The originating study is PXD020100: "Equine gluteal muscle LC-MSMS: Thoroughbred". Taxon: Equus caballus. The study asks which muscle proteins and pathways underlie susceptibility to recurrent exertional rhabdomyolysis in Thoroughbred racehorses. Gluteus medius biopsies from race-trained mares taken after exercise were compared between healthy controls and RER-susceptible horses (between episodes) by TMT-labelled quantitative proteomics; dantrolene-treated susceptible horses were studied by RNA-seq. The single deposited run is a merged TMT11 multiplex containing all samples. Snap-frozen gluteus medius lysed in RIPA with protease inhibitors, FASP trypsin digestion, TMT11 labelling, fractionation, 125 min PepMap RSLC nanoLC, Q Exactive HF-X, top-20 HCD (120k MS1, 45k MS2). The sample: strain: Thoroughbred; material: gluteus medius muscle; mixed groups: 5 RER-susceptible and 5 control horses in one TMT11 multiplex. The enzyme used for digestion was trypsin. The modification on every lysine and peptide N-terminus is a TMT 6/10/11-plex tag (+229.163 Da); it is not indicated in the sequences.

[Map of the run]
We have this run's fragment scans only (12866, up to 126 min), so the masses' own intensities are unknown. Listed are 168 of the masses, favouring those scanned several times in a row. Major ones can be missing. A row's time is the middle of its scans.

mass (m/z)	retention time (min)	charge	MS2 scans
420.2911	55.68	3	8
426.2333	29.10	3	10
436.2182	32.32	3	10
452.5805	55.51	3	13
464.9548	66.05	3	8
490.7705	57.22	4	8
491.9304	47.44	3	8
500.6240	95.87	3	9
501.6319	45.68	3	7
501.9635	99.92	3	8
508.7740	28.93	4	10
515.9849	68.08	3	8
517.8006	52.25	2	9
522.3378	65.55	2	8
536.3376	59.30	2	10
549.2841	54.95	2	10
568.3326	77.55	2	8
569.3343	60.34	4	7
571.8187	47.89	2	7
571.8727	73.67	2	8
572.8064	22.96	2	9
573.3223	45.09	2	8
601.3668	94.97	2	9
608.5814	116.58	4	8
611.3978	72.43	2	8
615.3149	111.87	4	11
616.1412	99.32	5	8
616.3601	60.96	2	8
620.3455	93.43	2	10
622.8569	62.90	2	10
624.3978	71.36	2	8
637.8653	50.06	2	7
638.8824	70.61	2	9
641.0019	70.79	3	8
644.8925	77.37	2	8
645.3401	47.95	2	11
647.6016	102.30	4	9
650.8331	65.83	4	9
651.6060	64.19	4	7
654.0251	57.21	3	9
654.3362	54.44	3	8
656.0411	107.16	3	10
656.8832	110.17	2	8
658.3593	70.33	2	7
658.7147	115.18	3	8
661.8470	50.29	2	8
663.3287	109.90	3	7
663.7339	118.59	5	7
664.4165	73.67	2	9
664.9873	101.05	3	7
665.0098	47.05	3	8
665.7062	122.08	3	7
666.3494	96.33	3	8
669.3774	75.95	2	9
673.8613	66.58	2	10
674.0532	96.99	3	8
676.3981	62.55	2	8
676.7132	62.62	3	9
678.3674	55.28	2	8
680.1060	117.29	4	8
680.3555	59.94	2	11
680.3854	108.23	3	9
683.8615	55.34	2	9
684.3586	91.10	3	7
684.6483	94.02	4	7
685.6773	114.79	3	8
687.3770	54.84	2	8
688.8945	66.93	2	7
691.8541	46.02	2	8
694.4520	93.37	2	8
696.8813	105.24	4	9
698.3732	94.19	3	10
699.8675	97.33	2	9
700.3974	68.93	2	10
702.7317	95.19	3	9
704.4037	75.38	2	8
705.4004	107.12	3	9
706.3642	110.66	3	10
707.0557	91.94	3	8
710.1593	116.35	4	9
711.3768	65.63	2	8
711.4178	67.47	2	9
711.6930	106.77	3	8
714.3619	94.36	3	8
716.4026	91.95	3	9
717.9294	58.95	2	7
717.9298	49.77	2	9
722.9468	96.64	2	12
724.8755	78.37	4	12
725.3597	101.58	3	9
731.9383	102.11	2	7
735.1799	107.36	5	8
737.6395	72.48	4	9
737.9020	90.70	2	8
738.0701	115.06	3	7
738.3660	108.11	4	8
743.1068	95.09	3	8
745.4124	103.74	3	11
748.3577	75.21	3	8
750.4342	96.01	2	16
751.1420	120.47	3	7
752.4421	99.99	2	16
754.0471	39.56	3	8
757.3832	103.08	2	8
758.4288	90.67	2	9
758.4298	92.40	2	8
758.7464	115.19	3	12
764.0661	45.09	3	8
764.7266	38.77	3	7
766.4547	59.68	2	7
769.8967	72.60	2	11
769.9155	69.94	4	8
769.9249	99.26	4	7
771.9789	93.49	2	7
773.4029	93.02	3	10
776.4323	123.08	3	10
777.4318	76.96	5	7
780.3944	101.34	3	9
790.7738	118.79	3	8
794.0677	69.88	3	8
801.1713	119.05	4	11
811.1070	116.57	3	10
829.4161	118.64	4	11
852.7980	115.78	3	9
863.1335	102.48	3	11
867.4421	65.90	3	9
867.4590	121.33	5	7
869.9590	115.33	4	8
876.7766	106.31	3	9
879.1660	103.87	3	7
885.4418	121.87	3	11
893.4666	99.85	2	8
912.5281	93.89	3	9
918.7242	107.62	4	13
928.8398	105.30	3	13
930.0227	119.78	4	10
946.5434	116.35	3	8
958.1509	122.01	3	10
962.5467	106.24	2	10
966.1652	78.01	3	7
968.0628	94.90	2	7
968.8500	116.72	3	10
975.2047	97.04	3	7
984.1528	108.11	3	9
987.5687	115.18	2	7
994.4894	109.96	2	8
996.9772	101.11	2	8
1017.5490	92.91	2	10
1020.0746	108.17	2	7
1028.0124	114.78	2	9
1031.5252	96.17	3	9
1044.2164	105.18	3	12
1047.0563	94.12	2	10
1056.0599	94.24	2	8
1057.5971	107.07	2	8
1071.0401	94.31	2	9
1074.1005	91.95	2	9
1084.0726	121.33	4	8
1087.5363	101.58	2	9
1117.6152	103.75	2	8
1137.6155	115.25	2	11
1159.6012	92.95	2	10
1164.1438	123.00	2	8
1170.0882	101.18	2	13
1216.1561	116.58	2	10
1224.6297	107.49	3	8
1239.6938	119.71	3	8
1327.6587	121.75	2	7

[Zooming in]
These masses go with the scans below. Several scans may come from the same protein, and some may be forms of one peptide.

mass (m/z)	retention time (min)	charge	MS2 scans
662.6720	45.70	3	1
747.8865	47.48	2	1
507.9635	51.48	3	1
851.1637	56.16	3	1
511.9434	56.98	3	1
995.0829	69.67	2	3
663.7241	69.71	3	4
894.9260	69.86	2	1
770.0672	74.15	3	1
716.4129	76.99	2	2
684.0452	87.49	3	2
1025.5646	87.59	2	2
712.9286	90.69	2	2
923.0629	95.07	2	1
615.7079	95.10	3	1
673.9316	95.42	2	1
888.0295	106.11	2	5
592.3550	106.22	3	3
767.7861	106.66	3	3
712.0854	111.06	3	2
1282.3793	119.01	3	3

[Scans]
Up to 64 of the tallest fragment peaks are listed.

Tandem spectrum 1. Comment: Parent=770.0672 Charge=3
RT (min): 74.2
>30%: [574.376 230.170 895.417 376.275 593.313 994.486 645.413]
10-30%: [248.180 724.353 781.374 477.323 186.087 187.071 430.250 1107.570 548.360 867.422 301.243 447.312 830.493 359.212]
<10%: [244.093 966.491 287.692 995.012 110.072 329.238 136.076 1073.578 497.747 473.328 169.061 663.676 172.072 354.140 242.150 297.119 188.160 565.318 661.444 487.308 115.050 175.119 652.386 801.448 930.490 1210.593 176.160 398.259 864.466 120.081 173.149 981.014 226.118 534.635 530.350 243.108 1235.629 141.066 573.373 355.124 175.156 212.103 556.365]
Possible sequences:
1) EAYMGNVLQGGEGQAPTK (99%)
From: Acetyl-CoA acetyltransferase, mitochondrial (ACAT1, F7CE45)
Fragment assignments:
376.275,y1
477.323,y2
574.376,y3
287.692,y3 2+
645.413,y4
830.493,y6
1073.578,y9
359.212,b1
430.250,b2
593.313,b3
724.353,b4
781.374,b5
895.417,b6
994.486,b7
1107.570,b8
1235.629,b9
556.365,y3-H2O
966.491,y17-H2O 2+
565.318,a3
867.422,a6
115.050,int. GG
169.061,int. GE-H2O
172.072,int. GN
186.087,int. QG
187.071,int. GE
242.150,int. LQ
243.108,int. QGG
244.093,int. GGE
136.076,imm(Y)
230.170,tag ion

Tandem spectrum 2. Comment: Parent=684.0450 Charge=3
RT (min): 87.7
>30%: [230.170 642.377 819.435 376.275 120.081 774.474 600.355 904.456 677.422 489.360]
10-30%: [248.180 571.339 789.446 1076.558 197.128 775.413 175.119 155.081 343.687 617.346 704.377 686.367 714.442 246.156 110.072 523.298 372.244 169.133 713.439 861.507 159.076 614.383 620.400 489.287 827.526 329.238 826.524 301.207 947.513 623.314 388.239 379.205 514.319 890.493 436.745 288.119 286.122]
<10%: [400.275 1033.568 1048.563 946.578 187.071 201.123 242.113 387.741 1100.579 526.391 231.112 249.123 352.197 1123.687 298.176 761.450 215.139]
Possible sequences:
1) VANGAFTGEISPGMIK (99%)
From: Triosephosphate isomerase (TPI1, F6TZS9)
Fragment assignments:
376.275,y1
489.360,y2
620.400,y3
677.422,y4
774.474,y5
387.741,y5 2+
861.507,y6
329.238,b1
400.275,b2
514.319,b3
571.339,b4
642.377,b5
789.446,b6
890.493,b7
947.513,b8
1076.558,b9
614.383,a5
761.450,a6
1048.563,a9
242.113,int. SPG
286.122,int. PGM
288.119,int. TGE
298.176,int. ISP
120.081,imm(F)
230.170,tag ion

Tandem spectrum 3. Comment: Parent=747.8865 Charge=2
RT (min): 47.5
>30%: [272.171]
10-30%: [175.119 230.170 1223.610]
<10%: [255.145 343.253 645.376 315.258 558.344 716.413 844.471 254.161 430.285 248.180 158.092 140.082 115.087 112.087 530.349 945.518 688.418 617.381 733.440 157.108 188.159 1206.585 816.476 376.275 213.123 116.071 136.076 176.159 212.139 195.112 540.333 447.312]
Possible sequences:
1) ISQSAQTYDPR (99%)
From: Ryanodine receptor 1 (RYR1, A0A3Q2ID92)
Fragment assignments:
175.119,y1
272.171,y2
343.253,b1
430.285,b2
558.344,b3
645.376,b4
716.413,b5
844.471,b6
945.518,b7
1223.610,b9
157.108,y1-H2O
158.092,y1-NH3
254.161,y2-H2O
255.145,y2-NH3
540.333,b3-H2O
1206.585,b9-NH3
315.258,a1
530.349,a3
617.381,a4
688.418,a5
816.476,a6
112.087,imm(R-NH3)
136.076,imm(Y)
230.170,tag ion

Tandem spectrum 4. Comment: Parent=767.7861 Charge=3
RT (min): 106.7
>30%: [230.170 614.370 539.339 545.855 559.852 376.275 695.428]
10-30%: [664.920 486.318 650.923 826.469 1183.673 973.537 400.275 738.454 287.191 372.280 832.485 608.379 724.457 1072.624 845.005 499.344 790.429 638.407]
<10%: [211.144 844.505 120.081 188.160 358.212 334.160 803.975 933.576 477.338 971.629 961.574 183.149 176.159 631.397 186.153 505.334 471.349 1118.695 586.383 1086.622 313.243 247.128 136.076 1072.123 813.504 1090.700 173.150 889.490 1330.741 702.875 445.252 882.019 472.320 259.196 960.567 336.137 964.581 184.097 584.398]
Possible sequences:
1) GLVNHVFTEDNLKK (35%)
From: Amidophosphoribosyltransferase (PPAT, A0A9L0RS18), if the peptide is right
Fragment assignments:
376.275,y1
287.191,b1
400.275,b2
499.344,b3
472.320,y4-NH3 2+
832.485,b6-NH3
259.196,a1
372.280,a2
471.349,a3
120.081,imm(F)
230.170,tag ion

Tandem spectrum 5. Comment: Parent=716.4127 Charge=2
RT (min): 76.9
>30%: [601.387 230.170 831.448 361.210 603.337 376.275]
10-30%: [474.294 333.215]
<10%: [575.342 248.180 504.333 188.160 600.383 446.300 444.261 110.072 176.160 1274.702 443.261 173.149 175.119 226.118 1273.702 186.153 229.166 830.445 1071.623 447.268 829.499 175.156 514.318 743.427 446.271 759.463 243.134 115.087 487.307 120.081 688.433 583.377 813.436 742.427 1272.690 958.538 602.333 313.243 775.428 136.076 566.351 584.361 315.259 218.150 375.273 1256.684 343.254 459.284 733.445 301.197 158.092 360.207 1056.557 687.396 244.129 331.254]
Possible sequences:
1) MLELDPQK (99%)
From: Acetyl-CoA acetyltransferase, mitochondrial (ACAT1, F7CE45)
Fragment assignments:
376.275,y1
504.333,y2
601.387,y3
829.499,y5
958.538,y6
1071.623,y7
361.210,b1
474.294,b2
603.337,b3
831.448,b5
1056.557,b7
487.307,y2-NH3
583.377,y3-H2O
584.361,y3-NH3
813.436,b5-H2O
333.215,a1
446.300,a2
575.342,a3
226.118,int. PQ
243.134,int. LE
230.170,tag ion

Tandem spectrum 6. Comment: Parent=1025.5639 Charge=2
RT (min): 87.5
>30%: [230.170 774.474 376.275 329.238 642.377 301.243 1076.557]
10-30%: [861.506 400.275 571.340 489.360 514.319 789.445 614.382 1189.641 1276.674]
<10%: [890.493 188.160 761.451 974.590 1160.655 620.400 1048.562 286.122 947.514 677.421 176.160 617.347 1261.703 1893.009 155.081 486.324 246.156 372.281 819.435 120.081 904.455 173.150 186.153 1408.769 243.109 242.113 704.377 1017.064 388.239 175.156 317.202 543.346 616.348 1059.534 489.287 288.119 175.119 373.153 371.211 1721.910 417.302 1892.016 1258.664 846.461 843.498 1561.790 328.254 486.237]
The same neutral mass as scan 2, at another charge and at about the same time. Shared peaks include that scan's b8, b9, y1, y2, y3, y4, y5 and y6.
Possible sequences:
1) VANGAFTGEISPGMIK (99%)
From: Triosephosphate isomerase (TPI1, F6TZS9)
Fragment assignments:
376.275,y1
489.360,y2
620.400,y3
677.421,y4
774.474,y5
861.506,y6
974.590,y7
1160.655,y9
1261.703,y10
1408.769,y11
1721.910,y15
329.238,b1
400.275,b2
514.319,b3
571.340,b4
642.377,b5
789.445,b6
890.493,b7
947.514,b8
1076.557,b9
1189.641,b10
1276.674,b11
1561.790,b14
843.498,y6-H2O
1059.534,b9-NH3
1258.664,b11-H2O
301.243,a1
372.281,a2
486.324,a3
543.346,a4
614.382,a5
761.451,a6
1048.562,a9
1017.064,parent-NH3 2+
155.081,int. PG
242.113,int. SPG
243.109,int. ANG
286.122,int. PGM
288.119,int. TGE
373.153,int. SPGM
120.081,imm(F)
230.170,tag ion

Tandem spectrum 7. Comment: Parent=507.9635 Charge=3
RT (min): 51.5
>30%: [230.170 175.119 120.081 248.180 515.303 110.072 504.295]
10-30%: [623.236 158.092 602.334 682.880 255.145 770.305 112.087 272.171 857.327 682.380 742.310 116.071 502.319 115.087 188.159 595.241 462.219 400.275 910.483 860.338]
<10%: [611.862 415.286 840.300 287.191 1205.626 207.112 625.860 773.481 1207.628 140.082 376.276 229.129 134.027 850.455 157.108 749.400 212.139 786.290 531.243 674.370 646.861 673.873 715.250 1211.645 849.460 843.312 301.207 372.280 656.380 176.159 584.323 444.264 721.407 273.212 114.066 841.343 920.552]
Possible sequences:
1) GLDSFSGKPR (99%)
From: Ryanodine receptor 1 (RYR1, A0A3Q2ID92)
Fragment assignments:
175.119,y1
272.171,y2
773.481,y5
920.552,y6
504.295,y7 2+
287.191,b1
400.275,b2
515.303,b3
602.334,b4
749.400,b5
625.860,b8 2+
157.108,y1-H2O
158.092,y1-NH3
255.145,y2-NH3
584.323,b4-H2O
372.280,a2
721.407,a5
502.319,int. SGK
112.087,imm(R-NH3)
120.081,imm(F)
230.170,tag ion

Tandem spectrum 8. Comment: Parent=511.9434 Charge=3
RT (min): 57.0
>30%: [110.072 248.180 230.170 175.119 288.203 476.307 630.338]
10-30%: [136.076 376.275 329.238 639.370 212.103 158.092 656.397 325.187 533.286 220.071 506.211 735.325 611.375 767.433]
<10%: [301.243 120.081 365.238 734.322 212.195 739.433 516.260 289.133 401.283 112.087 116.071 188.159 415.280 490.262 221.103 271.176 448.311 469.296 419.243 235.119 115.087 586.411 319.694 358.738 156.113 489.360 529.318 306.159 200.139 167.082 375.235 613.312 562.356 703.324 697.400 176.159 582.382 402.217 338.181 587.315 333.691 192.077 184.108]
Possible sequences:
1) VFYQHPNLMR (99%)
From: Ryanodine receptor 1 (RYR1, A0A3Q2ID92)
Fragment assignments:
175.119,y1
306.159,y2
419.243,y3
533.286,y4
630.338,y5
329.238,b1
476.307,b2
639.370,b3
767.433,b4
158.092,y1-NH3
289.133,y2-NH3
402.217,y3-NH3
516.260,y4-NH3
613.312,y5-NH3
301.243,a1
448.311,a2
611.375,a3
739.433,a4
184.108,int. PN-CO
212.103,int. PN
235.119,int. HP
325.187,int. PNL
110.072,imm(H)
112.087,imm(R-NH3)
120.081,imm(F)
136.076,imm(Y)
230.170,tag ion

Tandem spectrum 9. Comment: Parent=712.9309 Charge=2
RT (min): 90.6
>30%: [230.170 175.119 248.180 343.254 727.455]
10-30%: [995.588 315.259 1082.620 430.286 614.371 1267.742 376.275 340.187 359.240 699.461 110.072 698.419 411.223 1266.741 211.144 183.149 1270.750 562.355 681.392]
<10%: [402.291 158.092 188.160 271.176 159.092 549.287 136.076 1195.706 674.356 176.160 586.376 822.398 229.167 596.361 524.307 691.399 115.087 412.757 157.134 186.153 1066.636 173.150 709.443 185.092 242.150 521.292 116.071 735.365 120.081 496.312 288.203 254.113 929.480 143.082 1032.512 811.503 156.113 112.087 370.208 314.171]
Possible sequences:
1) LSPSIPLEALR (99%)
From: Ryanodine receptor 1 (RYR1, A0A3Q2ID92)
Fragment assignments:
175.119,y1
288.203,y2
359.240,y3
698.419,y6
811.503,y7
995.588,y9
1082.620,y10
343.254,b1
430.286,b2
614.371,b4
727.455,b5
1066.636,b8
158.092,y1-NH3
271.176,y2-NH3
681.392,y6-NH3
596.361,b4-H2O
709.443,b5-H2O
315.259,a1
402.291,a2
586.376,a4
699.461,a5
183.149,int. IP-CO
185.092,int. SP
211.144,int. IP
314.171,int. LEA
340.187,int. PLE
411.223,int. PLEA
524.307,int. PLEAL
112.087,imm(R-NH3)
230.170,tag ion

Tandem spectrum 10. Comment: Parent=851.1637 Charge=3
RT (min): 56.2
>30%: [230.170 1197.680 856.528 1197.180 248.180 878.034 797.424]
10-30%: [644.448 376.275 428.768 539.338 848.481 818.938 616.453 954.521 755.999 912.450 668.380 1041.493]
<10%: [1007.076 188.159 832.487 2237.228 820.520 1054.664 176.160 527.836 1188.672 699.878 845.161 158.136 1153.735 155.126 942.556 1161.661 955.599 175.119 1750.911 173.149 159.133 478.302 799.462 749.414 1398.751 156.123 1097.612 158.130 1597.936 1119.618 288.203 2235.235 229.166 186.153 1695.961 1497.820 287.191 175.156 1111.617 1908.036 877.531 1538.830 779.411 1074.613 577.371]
Possible sequences:
1) GKPDVVVKEDEEYK (99%)
From: Acetyl-CoA acetyltransferase, mitochondrial (ACAT1, F7CE45)
Fragment assignments:
376.275,y1
539.338,y2
668.380,y3
797.424,y4
912.450,y5
1041.493,y6
1398.751,y7
699.878,y7 2+
1497.820,y8
749.414,y8 2+
1695.961,y10
848.481,y10 2+
1908.036,y12
954.521,y12 2+
287.191,b1
644.448,b2
856.528,b4
428.768,b4 2+
955.599,b5
478.302,b5 2+
1054.664,b6
527.836,b6 2+
1153.735,b7
577.371,b7 2+
755.999,b8 2+
820.520,b9 2+
878.034,b10 2+
942.556,b11 2+
1007.076,b12 2+
779.411,y4-H2O
616.453,a2
845.161,parent-H2O 3+
230.170,tag ion

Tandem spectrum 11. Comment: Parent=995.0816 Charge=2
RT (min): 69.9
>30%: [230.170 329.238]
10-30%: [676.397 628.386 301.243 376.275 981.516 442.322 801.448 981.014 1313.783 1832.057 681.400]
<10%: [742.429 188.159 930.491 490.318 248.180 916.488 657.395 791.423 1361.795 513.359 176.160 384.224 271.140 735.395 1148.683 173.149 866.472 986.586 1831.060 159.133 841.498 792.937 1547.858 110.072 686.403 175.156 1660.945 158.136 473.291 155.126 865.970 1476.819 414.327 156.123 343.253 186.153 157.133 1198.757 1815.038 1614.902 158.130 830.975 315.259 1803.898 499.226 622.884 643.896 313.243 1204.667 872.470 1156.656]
Possible sequences:
1) VIADNVKDWNK (99%)
From: Triosephosphate isomerase (TPI1, F6TZS9)
Fragment assignments:
376.275,y1
490.318,y2
676.397,y3
791.423,y4
1148.683,y5
1361.795,y7
681.400,y7 2+
1476.819,y8
1547.858,y9
1660.945,y10
830.975,y10 2+
329.238,b1
442.322,b2
513.359,b3
628.386,b4
742.429,b5
841.498,b6
1198.757,b7
1313.783,b8
657.395,b8 2+
473.291,y2-NH3
301.243,a1
414.327,a2
686.403,int. DNVK
230.170,tag ion

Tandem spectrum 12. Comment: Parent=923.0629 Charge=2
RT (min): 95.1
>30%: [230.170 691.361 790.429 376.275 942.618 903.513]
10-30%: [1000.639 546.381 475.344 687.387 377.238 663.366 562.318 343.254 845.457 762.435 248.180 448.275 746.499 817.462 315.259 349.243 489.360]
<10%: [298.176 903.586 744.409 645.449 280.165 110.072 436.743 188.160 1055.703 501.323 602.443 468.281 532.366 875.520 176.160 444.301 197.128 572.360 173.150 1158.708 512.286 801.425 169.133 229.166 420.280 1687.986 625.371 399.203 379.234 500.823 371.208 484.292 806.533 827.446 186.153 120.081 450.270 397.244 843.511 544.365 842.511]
Possible sequences:
1) FANEVIPVTVAVK (99%)
From: Acetyl-CoA acetyltransferase, mitochondrial (ACAT1, F7CE45)
Fragment assignments:
376.275,y1
475.344,y2
546.381,y3
645.449,y4
746.499,y5
942.618,y7
1055.703,y8
377.238,b1
448.275,b2
562.318,b3
691.361,b4
790.429,b5
903.513,b6
349.243,a1
420.280,a2
663.366,a4
762.435,a5
875.520,a6
169.133,int. PV-CO
197.128,int. PV
280.165,int. PVT-H2O
298.176,int. PVT
397.244,int. PVTV
468.281,int. PVTVA
120.081,imm(F)
230.170,tag ion

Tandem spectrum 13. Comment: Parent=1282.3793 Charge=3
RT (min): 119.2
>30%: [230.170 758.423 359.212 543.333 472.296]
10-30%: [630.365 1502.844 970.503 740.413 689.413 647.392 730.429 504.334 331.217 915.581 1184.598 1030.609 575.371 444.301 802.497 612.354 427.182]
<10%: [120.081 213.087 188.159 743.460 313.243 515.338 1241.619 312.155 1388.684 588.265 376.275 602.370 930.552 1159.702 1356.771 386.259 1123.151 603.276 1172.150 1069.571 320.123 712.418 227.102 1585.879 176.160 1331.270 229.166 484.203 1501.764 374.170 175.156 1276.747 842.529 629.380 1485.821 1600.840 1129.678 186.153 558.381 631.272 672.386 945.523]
Possible sequences:
1) ELASQPDVDGFLVGGASLKPEFVDIINAKQ (99%)
From: Triosephosphate isomerase (TPI1, F6TZS9)
Fragment assignments:
504.334,y2
575.371,y3
689.413,y4
802.497,y5
915.581,y6
1030.609,y7
1129.678,y8
1276.747,y9
1502.844,y11
930.552,y12 2+
1123.151,y17 2+
1331.270,y21 2+
359.212,b1
472.296,b2
543.333,b3
630.365,b4
758.423,b5
970.503,b7
1069.571,b8
1184.598,b9
1241.619,b10
1388.684,b11
1501.764,b12
1600.840,b13
1172.150,b19 2+
672.386,y4-NH3
1485.821,y11-NH3
612.354,b4-H2O
740.413,b5-H2O
331.217,a1
444.301,a2
515.338,a3
602.370,a4
730.429,a5
213.087,int. PD
227.102,int. PE
312.155,int. PDV
320.123,int. DGF
374.170,int. PEF
427.182,int. PDVD
484.203,int. PDVDG
558.381,int. SLK
588.265,int. PEFVD
631.272,int. PDVDGF
120.081,imm(F)
230.170,tag ion

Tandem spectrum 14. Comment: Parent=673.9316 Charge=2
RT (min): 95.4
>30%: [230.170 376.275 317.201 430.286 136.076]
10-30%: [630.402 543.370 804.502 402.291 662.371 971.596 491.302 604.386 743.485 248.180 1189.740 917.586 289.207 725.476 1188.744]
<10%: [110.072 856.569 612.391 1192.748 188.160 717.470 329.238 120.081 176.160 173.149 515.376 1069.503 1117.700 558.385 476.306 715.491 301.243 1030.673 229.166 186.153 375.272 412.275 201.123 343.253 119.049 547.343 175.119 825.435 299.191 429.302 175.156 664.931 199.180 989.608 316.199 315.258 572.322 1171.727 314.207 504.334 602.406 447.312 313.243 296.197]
Possible sequences:
1) SIISLLDK (99%)
From: Ryanodine receptor 1 (RYR1, A0A3Q2ID92)
Fragment assignments:
376.275,y1
491.302,y2
604.386,y3
717.470,y4
804.502,y5
917.586,y6
1030.673,y7
317.201,b1
430.286,b2
543.370,b3
630.402,b4
743.485,b5
856.569,b6
971.596,b7
412.275,b2-H2O
612.391,b4-H2O
725.476,b5-H2O
289.207,a1
402.291,a2
515.376,a3
602.406,a4
715.491,a5
664.931,parent-H2O 2+
201.123,int. IS
296.197,int. IIS-H2O
314.207,int. IIS
230.170,tag ion

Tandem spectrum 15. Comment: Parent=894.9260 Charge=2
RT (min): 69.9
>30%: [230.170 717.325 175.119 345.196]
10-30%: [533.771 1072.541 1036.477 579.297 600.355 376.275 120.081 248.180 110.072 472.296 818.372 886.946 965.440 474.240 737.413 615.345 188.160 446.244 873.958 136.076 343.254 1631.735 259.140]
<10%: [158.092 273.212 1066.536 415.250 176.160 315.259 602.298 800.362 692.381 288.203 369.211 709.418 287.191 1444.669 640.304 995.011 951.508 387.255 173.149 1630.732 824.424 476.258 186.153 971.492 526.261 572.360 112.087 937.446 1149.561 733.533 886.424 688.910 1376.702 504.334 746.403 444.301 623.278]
Possible sequences:
1) DEQDTFAINSYTR (99%)
From: Acetyl-CoA acetyltransferase, mitochondrial (ACAT1, F7CE45)
Fragment assignments:
175.119,y1
526.261,y4
640.304,y5
824.424,y7
971.492,y8
1072.541,y9
1444.669,y12
345.196,b1
474.240,b2
602.298,b3
717.325,b4
818.372,b5
965.440,b6
1036.477,b7
1149.561,b8
158.092,y1-NH3
259.140,y2-NH3
623.278,y5-NH3
800.362,b5-H2O
446.244,a2
937.446,a6
886.424,parent-NH3 2+
112.087,imm(R-NH3)
120.081,imm(F)
136.076,imm(Y)
230.170,tag ion
Apparently also in the isolation window: LEQHVDDLEGSLEQEKK [z=3] - y1 376.275, b2 472.296, b3 600.355, y2 733.533, b4 737.413, b6 951.508, b7 1066.536

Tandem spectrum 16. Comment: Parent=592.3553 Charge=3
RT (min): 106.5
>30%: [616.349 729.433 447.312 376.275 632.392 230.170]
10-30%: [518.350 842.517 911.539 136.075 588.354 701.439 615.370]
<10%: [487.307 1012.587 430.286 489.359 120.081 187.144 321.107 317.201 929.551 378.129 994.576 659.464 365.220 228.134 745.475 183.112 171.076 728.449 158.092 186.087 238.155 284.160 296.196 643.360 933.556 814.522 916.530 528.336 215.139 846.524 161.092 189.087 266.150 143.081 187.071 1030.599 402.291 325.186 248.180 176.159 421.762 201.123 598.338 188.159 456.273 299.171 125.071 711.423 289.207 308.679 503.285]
Possible sequences:
1) SLGELISTLNAAK (99%)
From: Triosephosphate isomerase (TPI1, F6TZS9)
Fragment assignments:
376.275,y1
447.312,y2
518.350,y3
632.392,y4
745.475,y5
846.524,y6
933.556,y7
317.201,b1
430.286,b2
487.307,b3
616.349,b4
729.433,b5
842.517,b6
929.551,b7
1030.599,b8
615.370,y4-NH3
728.449,y5-NH3
916.530,y7-NH3
598.338,b4-H2O
711.423,b5-H2O
911.539,b7-H2O
1012.587,b8-H2O
289.207,a1
402.291,a2
588.354,a4
701.439,a5
814.522,a6
143.081,int. AA
158.092,int. NA-CO
161.092,int. ST-CO
171.076,int. ST-H2O
183.112,int. IS-H2O
186.087,int. NA
187.071,int. GE
187.144,int. TL-CO
189.087,int. ST
201.123,int. IS
215.139,int. TL
228.134,int. LN
299.171,int. LNA
230.170,tag ion

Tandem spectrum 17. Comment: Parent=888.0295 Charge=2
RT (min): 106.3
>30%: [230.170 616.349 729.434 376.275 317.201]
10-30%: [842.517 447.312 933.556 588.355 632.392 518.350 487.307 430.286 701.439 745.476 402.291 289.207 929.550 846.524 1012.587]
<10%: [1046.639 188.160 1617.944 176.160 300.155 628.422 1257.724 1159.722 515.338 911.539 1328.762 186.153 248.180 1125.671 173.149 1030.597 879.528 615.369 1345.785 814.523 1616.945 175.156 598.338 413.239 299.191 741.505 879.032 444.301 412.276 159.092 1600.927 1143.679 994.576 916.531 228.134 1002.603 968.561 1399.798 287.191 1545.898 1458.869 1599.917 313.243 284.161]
The same neutral mass as scan 16, at another charge and at about the same time. Recurring here: that scan's b8, y1, y2, y3, y4, y5, y6 and y7.
Possible sequences:
1) SLGELISTLNAAK (99%)
From: Triosephosphate isomerase (TPI1, F6TZS9)
Fragment assignments:
376.275,y1
447.312,y2
518.350,y3
632.392,y4
745.476,y5
846.524,y6
933.556,y7
1046.639,y8
1159.722,y9
1345.785,y11
1458.869,y12
317.201,b1
430.286,b2
487.307,b3
616.349,b4
729.434,b5
842.517,b6
929.550,b7
1030.597,b8
1143.679,b9
1257.724,b10
1328.762,b11
1399.798,b12
615.369,y4-NH3
916.531,y7-NH3
412.276,b2-H2O
598.338,b4-H2O
911.539,b7-H2O
1012.587,b8-H2O
1125.671,b9-H2O
289.207,a1
402.291,a2
588.355,a4
701.439,a5
814.523,a6
1002.603,a8
879.032,parent-H2O 2+
879.528,parent-NH3 2+
228.134,int. LN
300.155,int. LGE
413.239,int. LGEL
230.170,tag ion

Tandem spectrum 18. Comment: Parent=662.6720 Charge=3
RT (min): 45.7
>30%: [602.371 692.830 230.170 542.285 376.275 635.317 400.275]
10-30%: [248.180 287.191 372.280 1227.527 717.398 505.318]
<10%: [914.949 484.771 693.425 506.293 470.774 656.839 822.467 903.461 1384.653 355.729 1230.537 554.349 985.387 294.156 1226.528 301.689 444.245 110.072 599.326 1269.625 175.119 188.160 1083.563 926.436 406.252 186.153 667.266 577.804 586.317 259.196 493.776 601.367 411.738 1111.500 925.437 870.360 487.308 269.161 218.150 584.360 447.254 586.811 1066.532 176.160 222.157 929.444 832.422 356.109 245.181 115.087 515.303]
Possible sequences:
1) GLPGREEDADDPEK (99%)
From: Ryanodine receptor 1 (RYR1, A0A3Q2ID92)
Fragment assignments:
376.275,y1
505.318,y2
602.371,y3
301.689,y3 2+
717.398,y4
832.422,y5
903.461,y6
287.191,b1
400.275,b2
554.349,b4
355.729,b5 2+
484.771,b7 2+
1083.563,b8
542.285,b8 2+
577.804,b9 2+
1269.625,b10
635.317,b10 2+
1384.653,b11
692.830,b11 2+
487.308,y2-H2O
584.360,y3-H2O
693.425,b5-NH3
822.467,b6-NH3
411.738,b6-NH3 2+
1066.532,b8-NH3
259.196,a1
372.280,a2
230.170,tag ion

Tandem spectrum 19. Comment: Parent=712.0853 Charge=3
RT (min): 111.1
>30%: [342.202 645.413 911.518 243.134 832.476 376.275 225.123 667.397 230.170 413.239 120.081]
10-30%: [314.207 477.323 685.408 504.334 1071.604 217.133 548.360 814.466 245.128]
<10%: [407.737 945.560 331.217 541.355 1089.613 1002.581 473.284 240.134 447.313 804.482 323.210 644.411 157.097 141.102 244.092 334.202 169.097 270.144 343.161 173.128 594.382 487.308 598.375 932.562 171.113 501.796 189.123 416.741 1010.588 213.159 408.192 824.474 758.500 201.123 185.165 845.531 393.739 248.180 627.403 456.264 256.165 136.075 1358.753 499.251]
Possible sequences:
1) TPIGSFLGSLSSLPATK (99%)
From: Acetyl-CoA acetyltransferase, mitochondrial (ACAT1, F7CE45)
Fragment assignments:
376.275,y1
477.323,y2
548.360,y3
645.413,y4
323.210,y4 2+
758.500,y5
845.531,y6
932.562,y7
331.217,b1
541.355,b3
598.375,b4
685.408,b5
832.476,b6
945.560,b7
1002.581,b8
1089.613,b9
627.403,y4-H2O
314.207,y4-H2O 2+
667.397,b5-H2O
814.466,b6-H2O
1071.604,b9-H2O
1358.753,b12-H2O
804.482,a6
141.102,int. PA-CO
169.097,int. PA
171.113,int. IG
173.128,int. SL-CO
201.123,int. SL
270.144,int. PAT
120.081,imm(F)
230.170,tag ion

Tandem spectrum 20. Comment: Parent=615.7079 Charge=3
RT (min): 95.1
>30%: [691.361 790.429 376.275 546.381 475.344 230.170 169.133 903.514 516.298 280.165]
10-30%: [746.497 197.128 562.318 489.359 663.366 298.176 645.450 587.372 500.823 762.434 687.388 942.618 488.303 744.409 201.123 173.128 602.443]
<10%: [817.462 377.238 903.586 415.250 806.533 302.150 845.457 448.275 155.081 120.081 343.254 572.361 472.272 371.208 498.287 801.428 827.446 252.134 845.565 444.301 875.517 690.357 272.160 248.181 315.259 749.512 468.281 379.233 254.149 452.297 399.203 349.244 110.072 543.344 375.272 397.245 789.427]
The same neutral mass as scan 12, in a different charge state and at about the same time. Recurring here: scan 12's b5, b6, y1, y2, y3, y4, y5 and y7.
Possible sequences:
1) FANEVIPVTVAVK (99%)
From: Acetyl-CoA acetyltransferase, mitochondrial (ACAT1, F7CE45)
Fragment assignments:
376.275,y1
475.344,y2
546.381,y3
645.450,y4
746.497,y5
845.565,y6
942.618,y7
377.238,b1
448.275,b2
562.318,b3
691.361,b4
790.429,b5
903.514,b6
349.244,a1
663.366,a4
762.434,a5
875.517,a6
169.133,int. PV-CO
173.128,int. VT-CO
197.128,int. PV
201.123,int. VT
254.149,int. TVA-H2O
272.160,int. TVA
280.165,int. PVT-H2O
298.176,int. PVT
397.245,int. PVTV
468.281,int. PVTVA
120.081,imm(F)
230.170,tag ion

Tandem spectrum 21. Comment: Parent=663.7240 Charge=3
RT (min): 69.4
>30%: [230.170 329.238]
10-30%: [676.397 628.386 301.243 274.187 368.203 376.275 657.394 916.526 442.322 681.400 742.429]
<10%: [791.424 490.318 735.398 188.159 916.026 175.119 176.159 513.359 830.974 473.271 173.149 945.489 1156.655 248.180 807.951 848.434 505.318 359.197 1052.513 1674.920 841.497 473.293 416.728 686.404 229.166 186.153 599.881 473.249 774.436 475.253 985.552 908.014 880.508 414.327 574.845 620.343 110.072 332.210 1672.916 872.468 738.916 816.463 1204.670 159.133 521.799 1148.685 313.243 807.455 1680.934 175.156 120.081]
The same neutral mass as scan 11, in a different charge state and at about the same time. Recurring here: scan 11's b8 2+, y1, y2, y3, y4, y5, y7 2+ and y10 2+.
Possible sequences:
1) VIADNVKDWNK (99%)
From: Triosephosphate isomerase (TPI1, F6TZS9)
Fragment assignments:
376.275,y1
490.318,y2
676.397,y3
791.424,y4
1148.685,y5
574.845,y5 2+
681.400,y7 2+
738.916,y8 2+
774.436,y9 2+
830.974,y10 2+
329.238,b1
442.322,b2
513.359,b3
628.386,b4
742.429,b5
841.497,b6
599.881,b7 2+
657.394,b8 2+
807.455,b10 2+
473.293,y2-NH3
301.243,a1
414.327,a2
686.404,int. DNVK
230.170,tag ion
807.951,b10 2+ iso1

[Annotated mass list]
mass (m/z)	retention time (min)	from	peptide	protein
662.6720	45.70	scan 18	GLPGREEDADDPEK	RYR1
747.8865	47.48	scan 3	ISQSAQTYDPR	RYR1
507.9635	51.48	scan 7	GLDSFSGKPR	RYR1
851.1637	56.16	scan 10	GKPDVVVKEDEEYK	ACAT1
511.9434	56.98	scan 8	VFYQHPNLMR	RYR1
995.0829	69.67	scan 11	VIADNVKDWNK	TPI1
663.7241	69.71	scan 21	VIADNVKDWNK	TPI1
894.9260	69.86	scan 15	DEQDTFAINSYTR	ACAT1
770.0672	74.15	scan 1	EAYMGNVLQGGEGQAPTK	ACAT1
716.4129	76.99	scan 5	MLELDPQK	ACAT1
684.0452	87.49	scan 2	VANGAFTGEISPGMIK	TPI1
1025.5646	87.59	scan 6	VANGAFTGEISPGMIK	TPI1
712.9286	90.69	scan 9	LSPSIPLEALR	RYR1
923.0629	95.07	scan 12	FANEVIPVTVAVK	ACAT1
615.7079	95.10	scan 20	FANEVIPVTVAVK	ACAT1
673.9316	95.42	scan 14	SIISLLDK	RYR1
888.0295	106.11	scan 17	SLGELISTLNAAK	TPI1
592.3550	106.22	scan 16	SLGELISTLNAAK	TPI1
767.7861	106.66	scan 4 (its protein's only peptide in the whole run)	GLVNHVFTEDNLKK (only a guess)	PPAT, if the peptide is right (rests on one peptide)
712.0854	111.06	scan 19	TPIGSFLGSLSSLPATK	ACAT1
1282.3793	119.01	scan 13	ELASQPDVDGFLVGGASLKPEFVDIINAKQ	TPI1

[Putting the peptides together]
- Scans 1, 5, 10, 12, 15, 19 and 20: 6 peptides of Acetyl-CoA acetyltransferase, mitochondrial (ACAT1, F7CE45). These scans cover residues 50-66, 88-105, 209-221, 231-257 and 366-373 of its 427 residues.
- Scans 2, 6, 11, 13, 16, 17 and 21: 4 peptides of Triosephosphate isomerase (TPI1, F6TZS9). These scans cover residues 58-70, 107-122, 187-197 and 257-286 of its 286 residues.
- Scans 3, 7, 8, 9, 14 and 18: 6 peptides of Ryanodine receptor 1 (RYR1, A0A3Q2ID92). These scans cover residues 417-426, 585-592, 1799-1809, 2191-2200, 2843-2853 and 3579-3592 of its 5038 residues.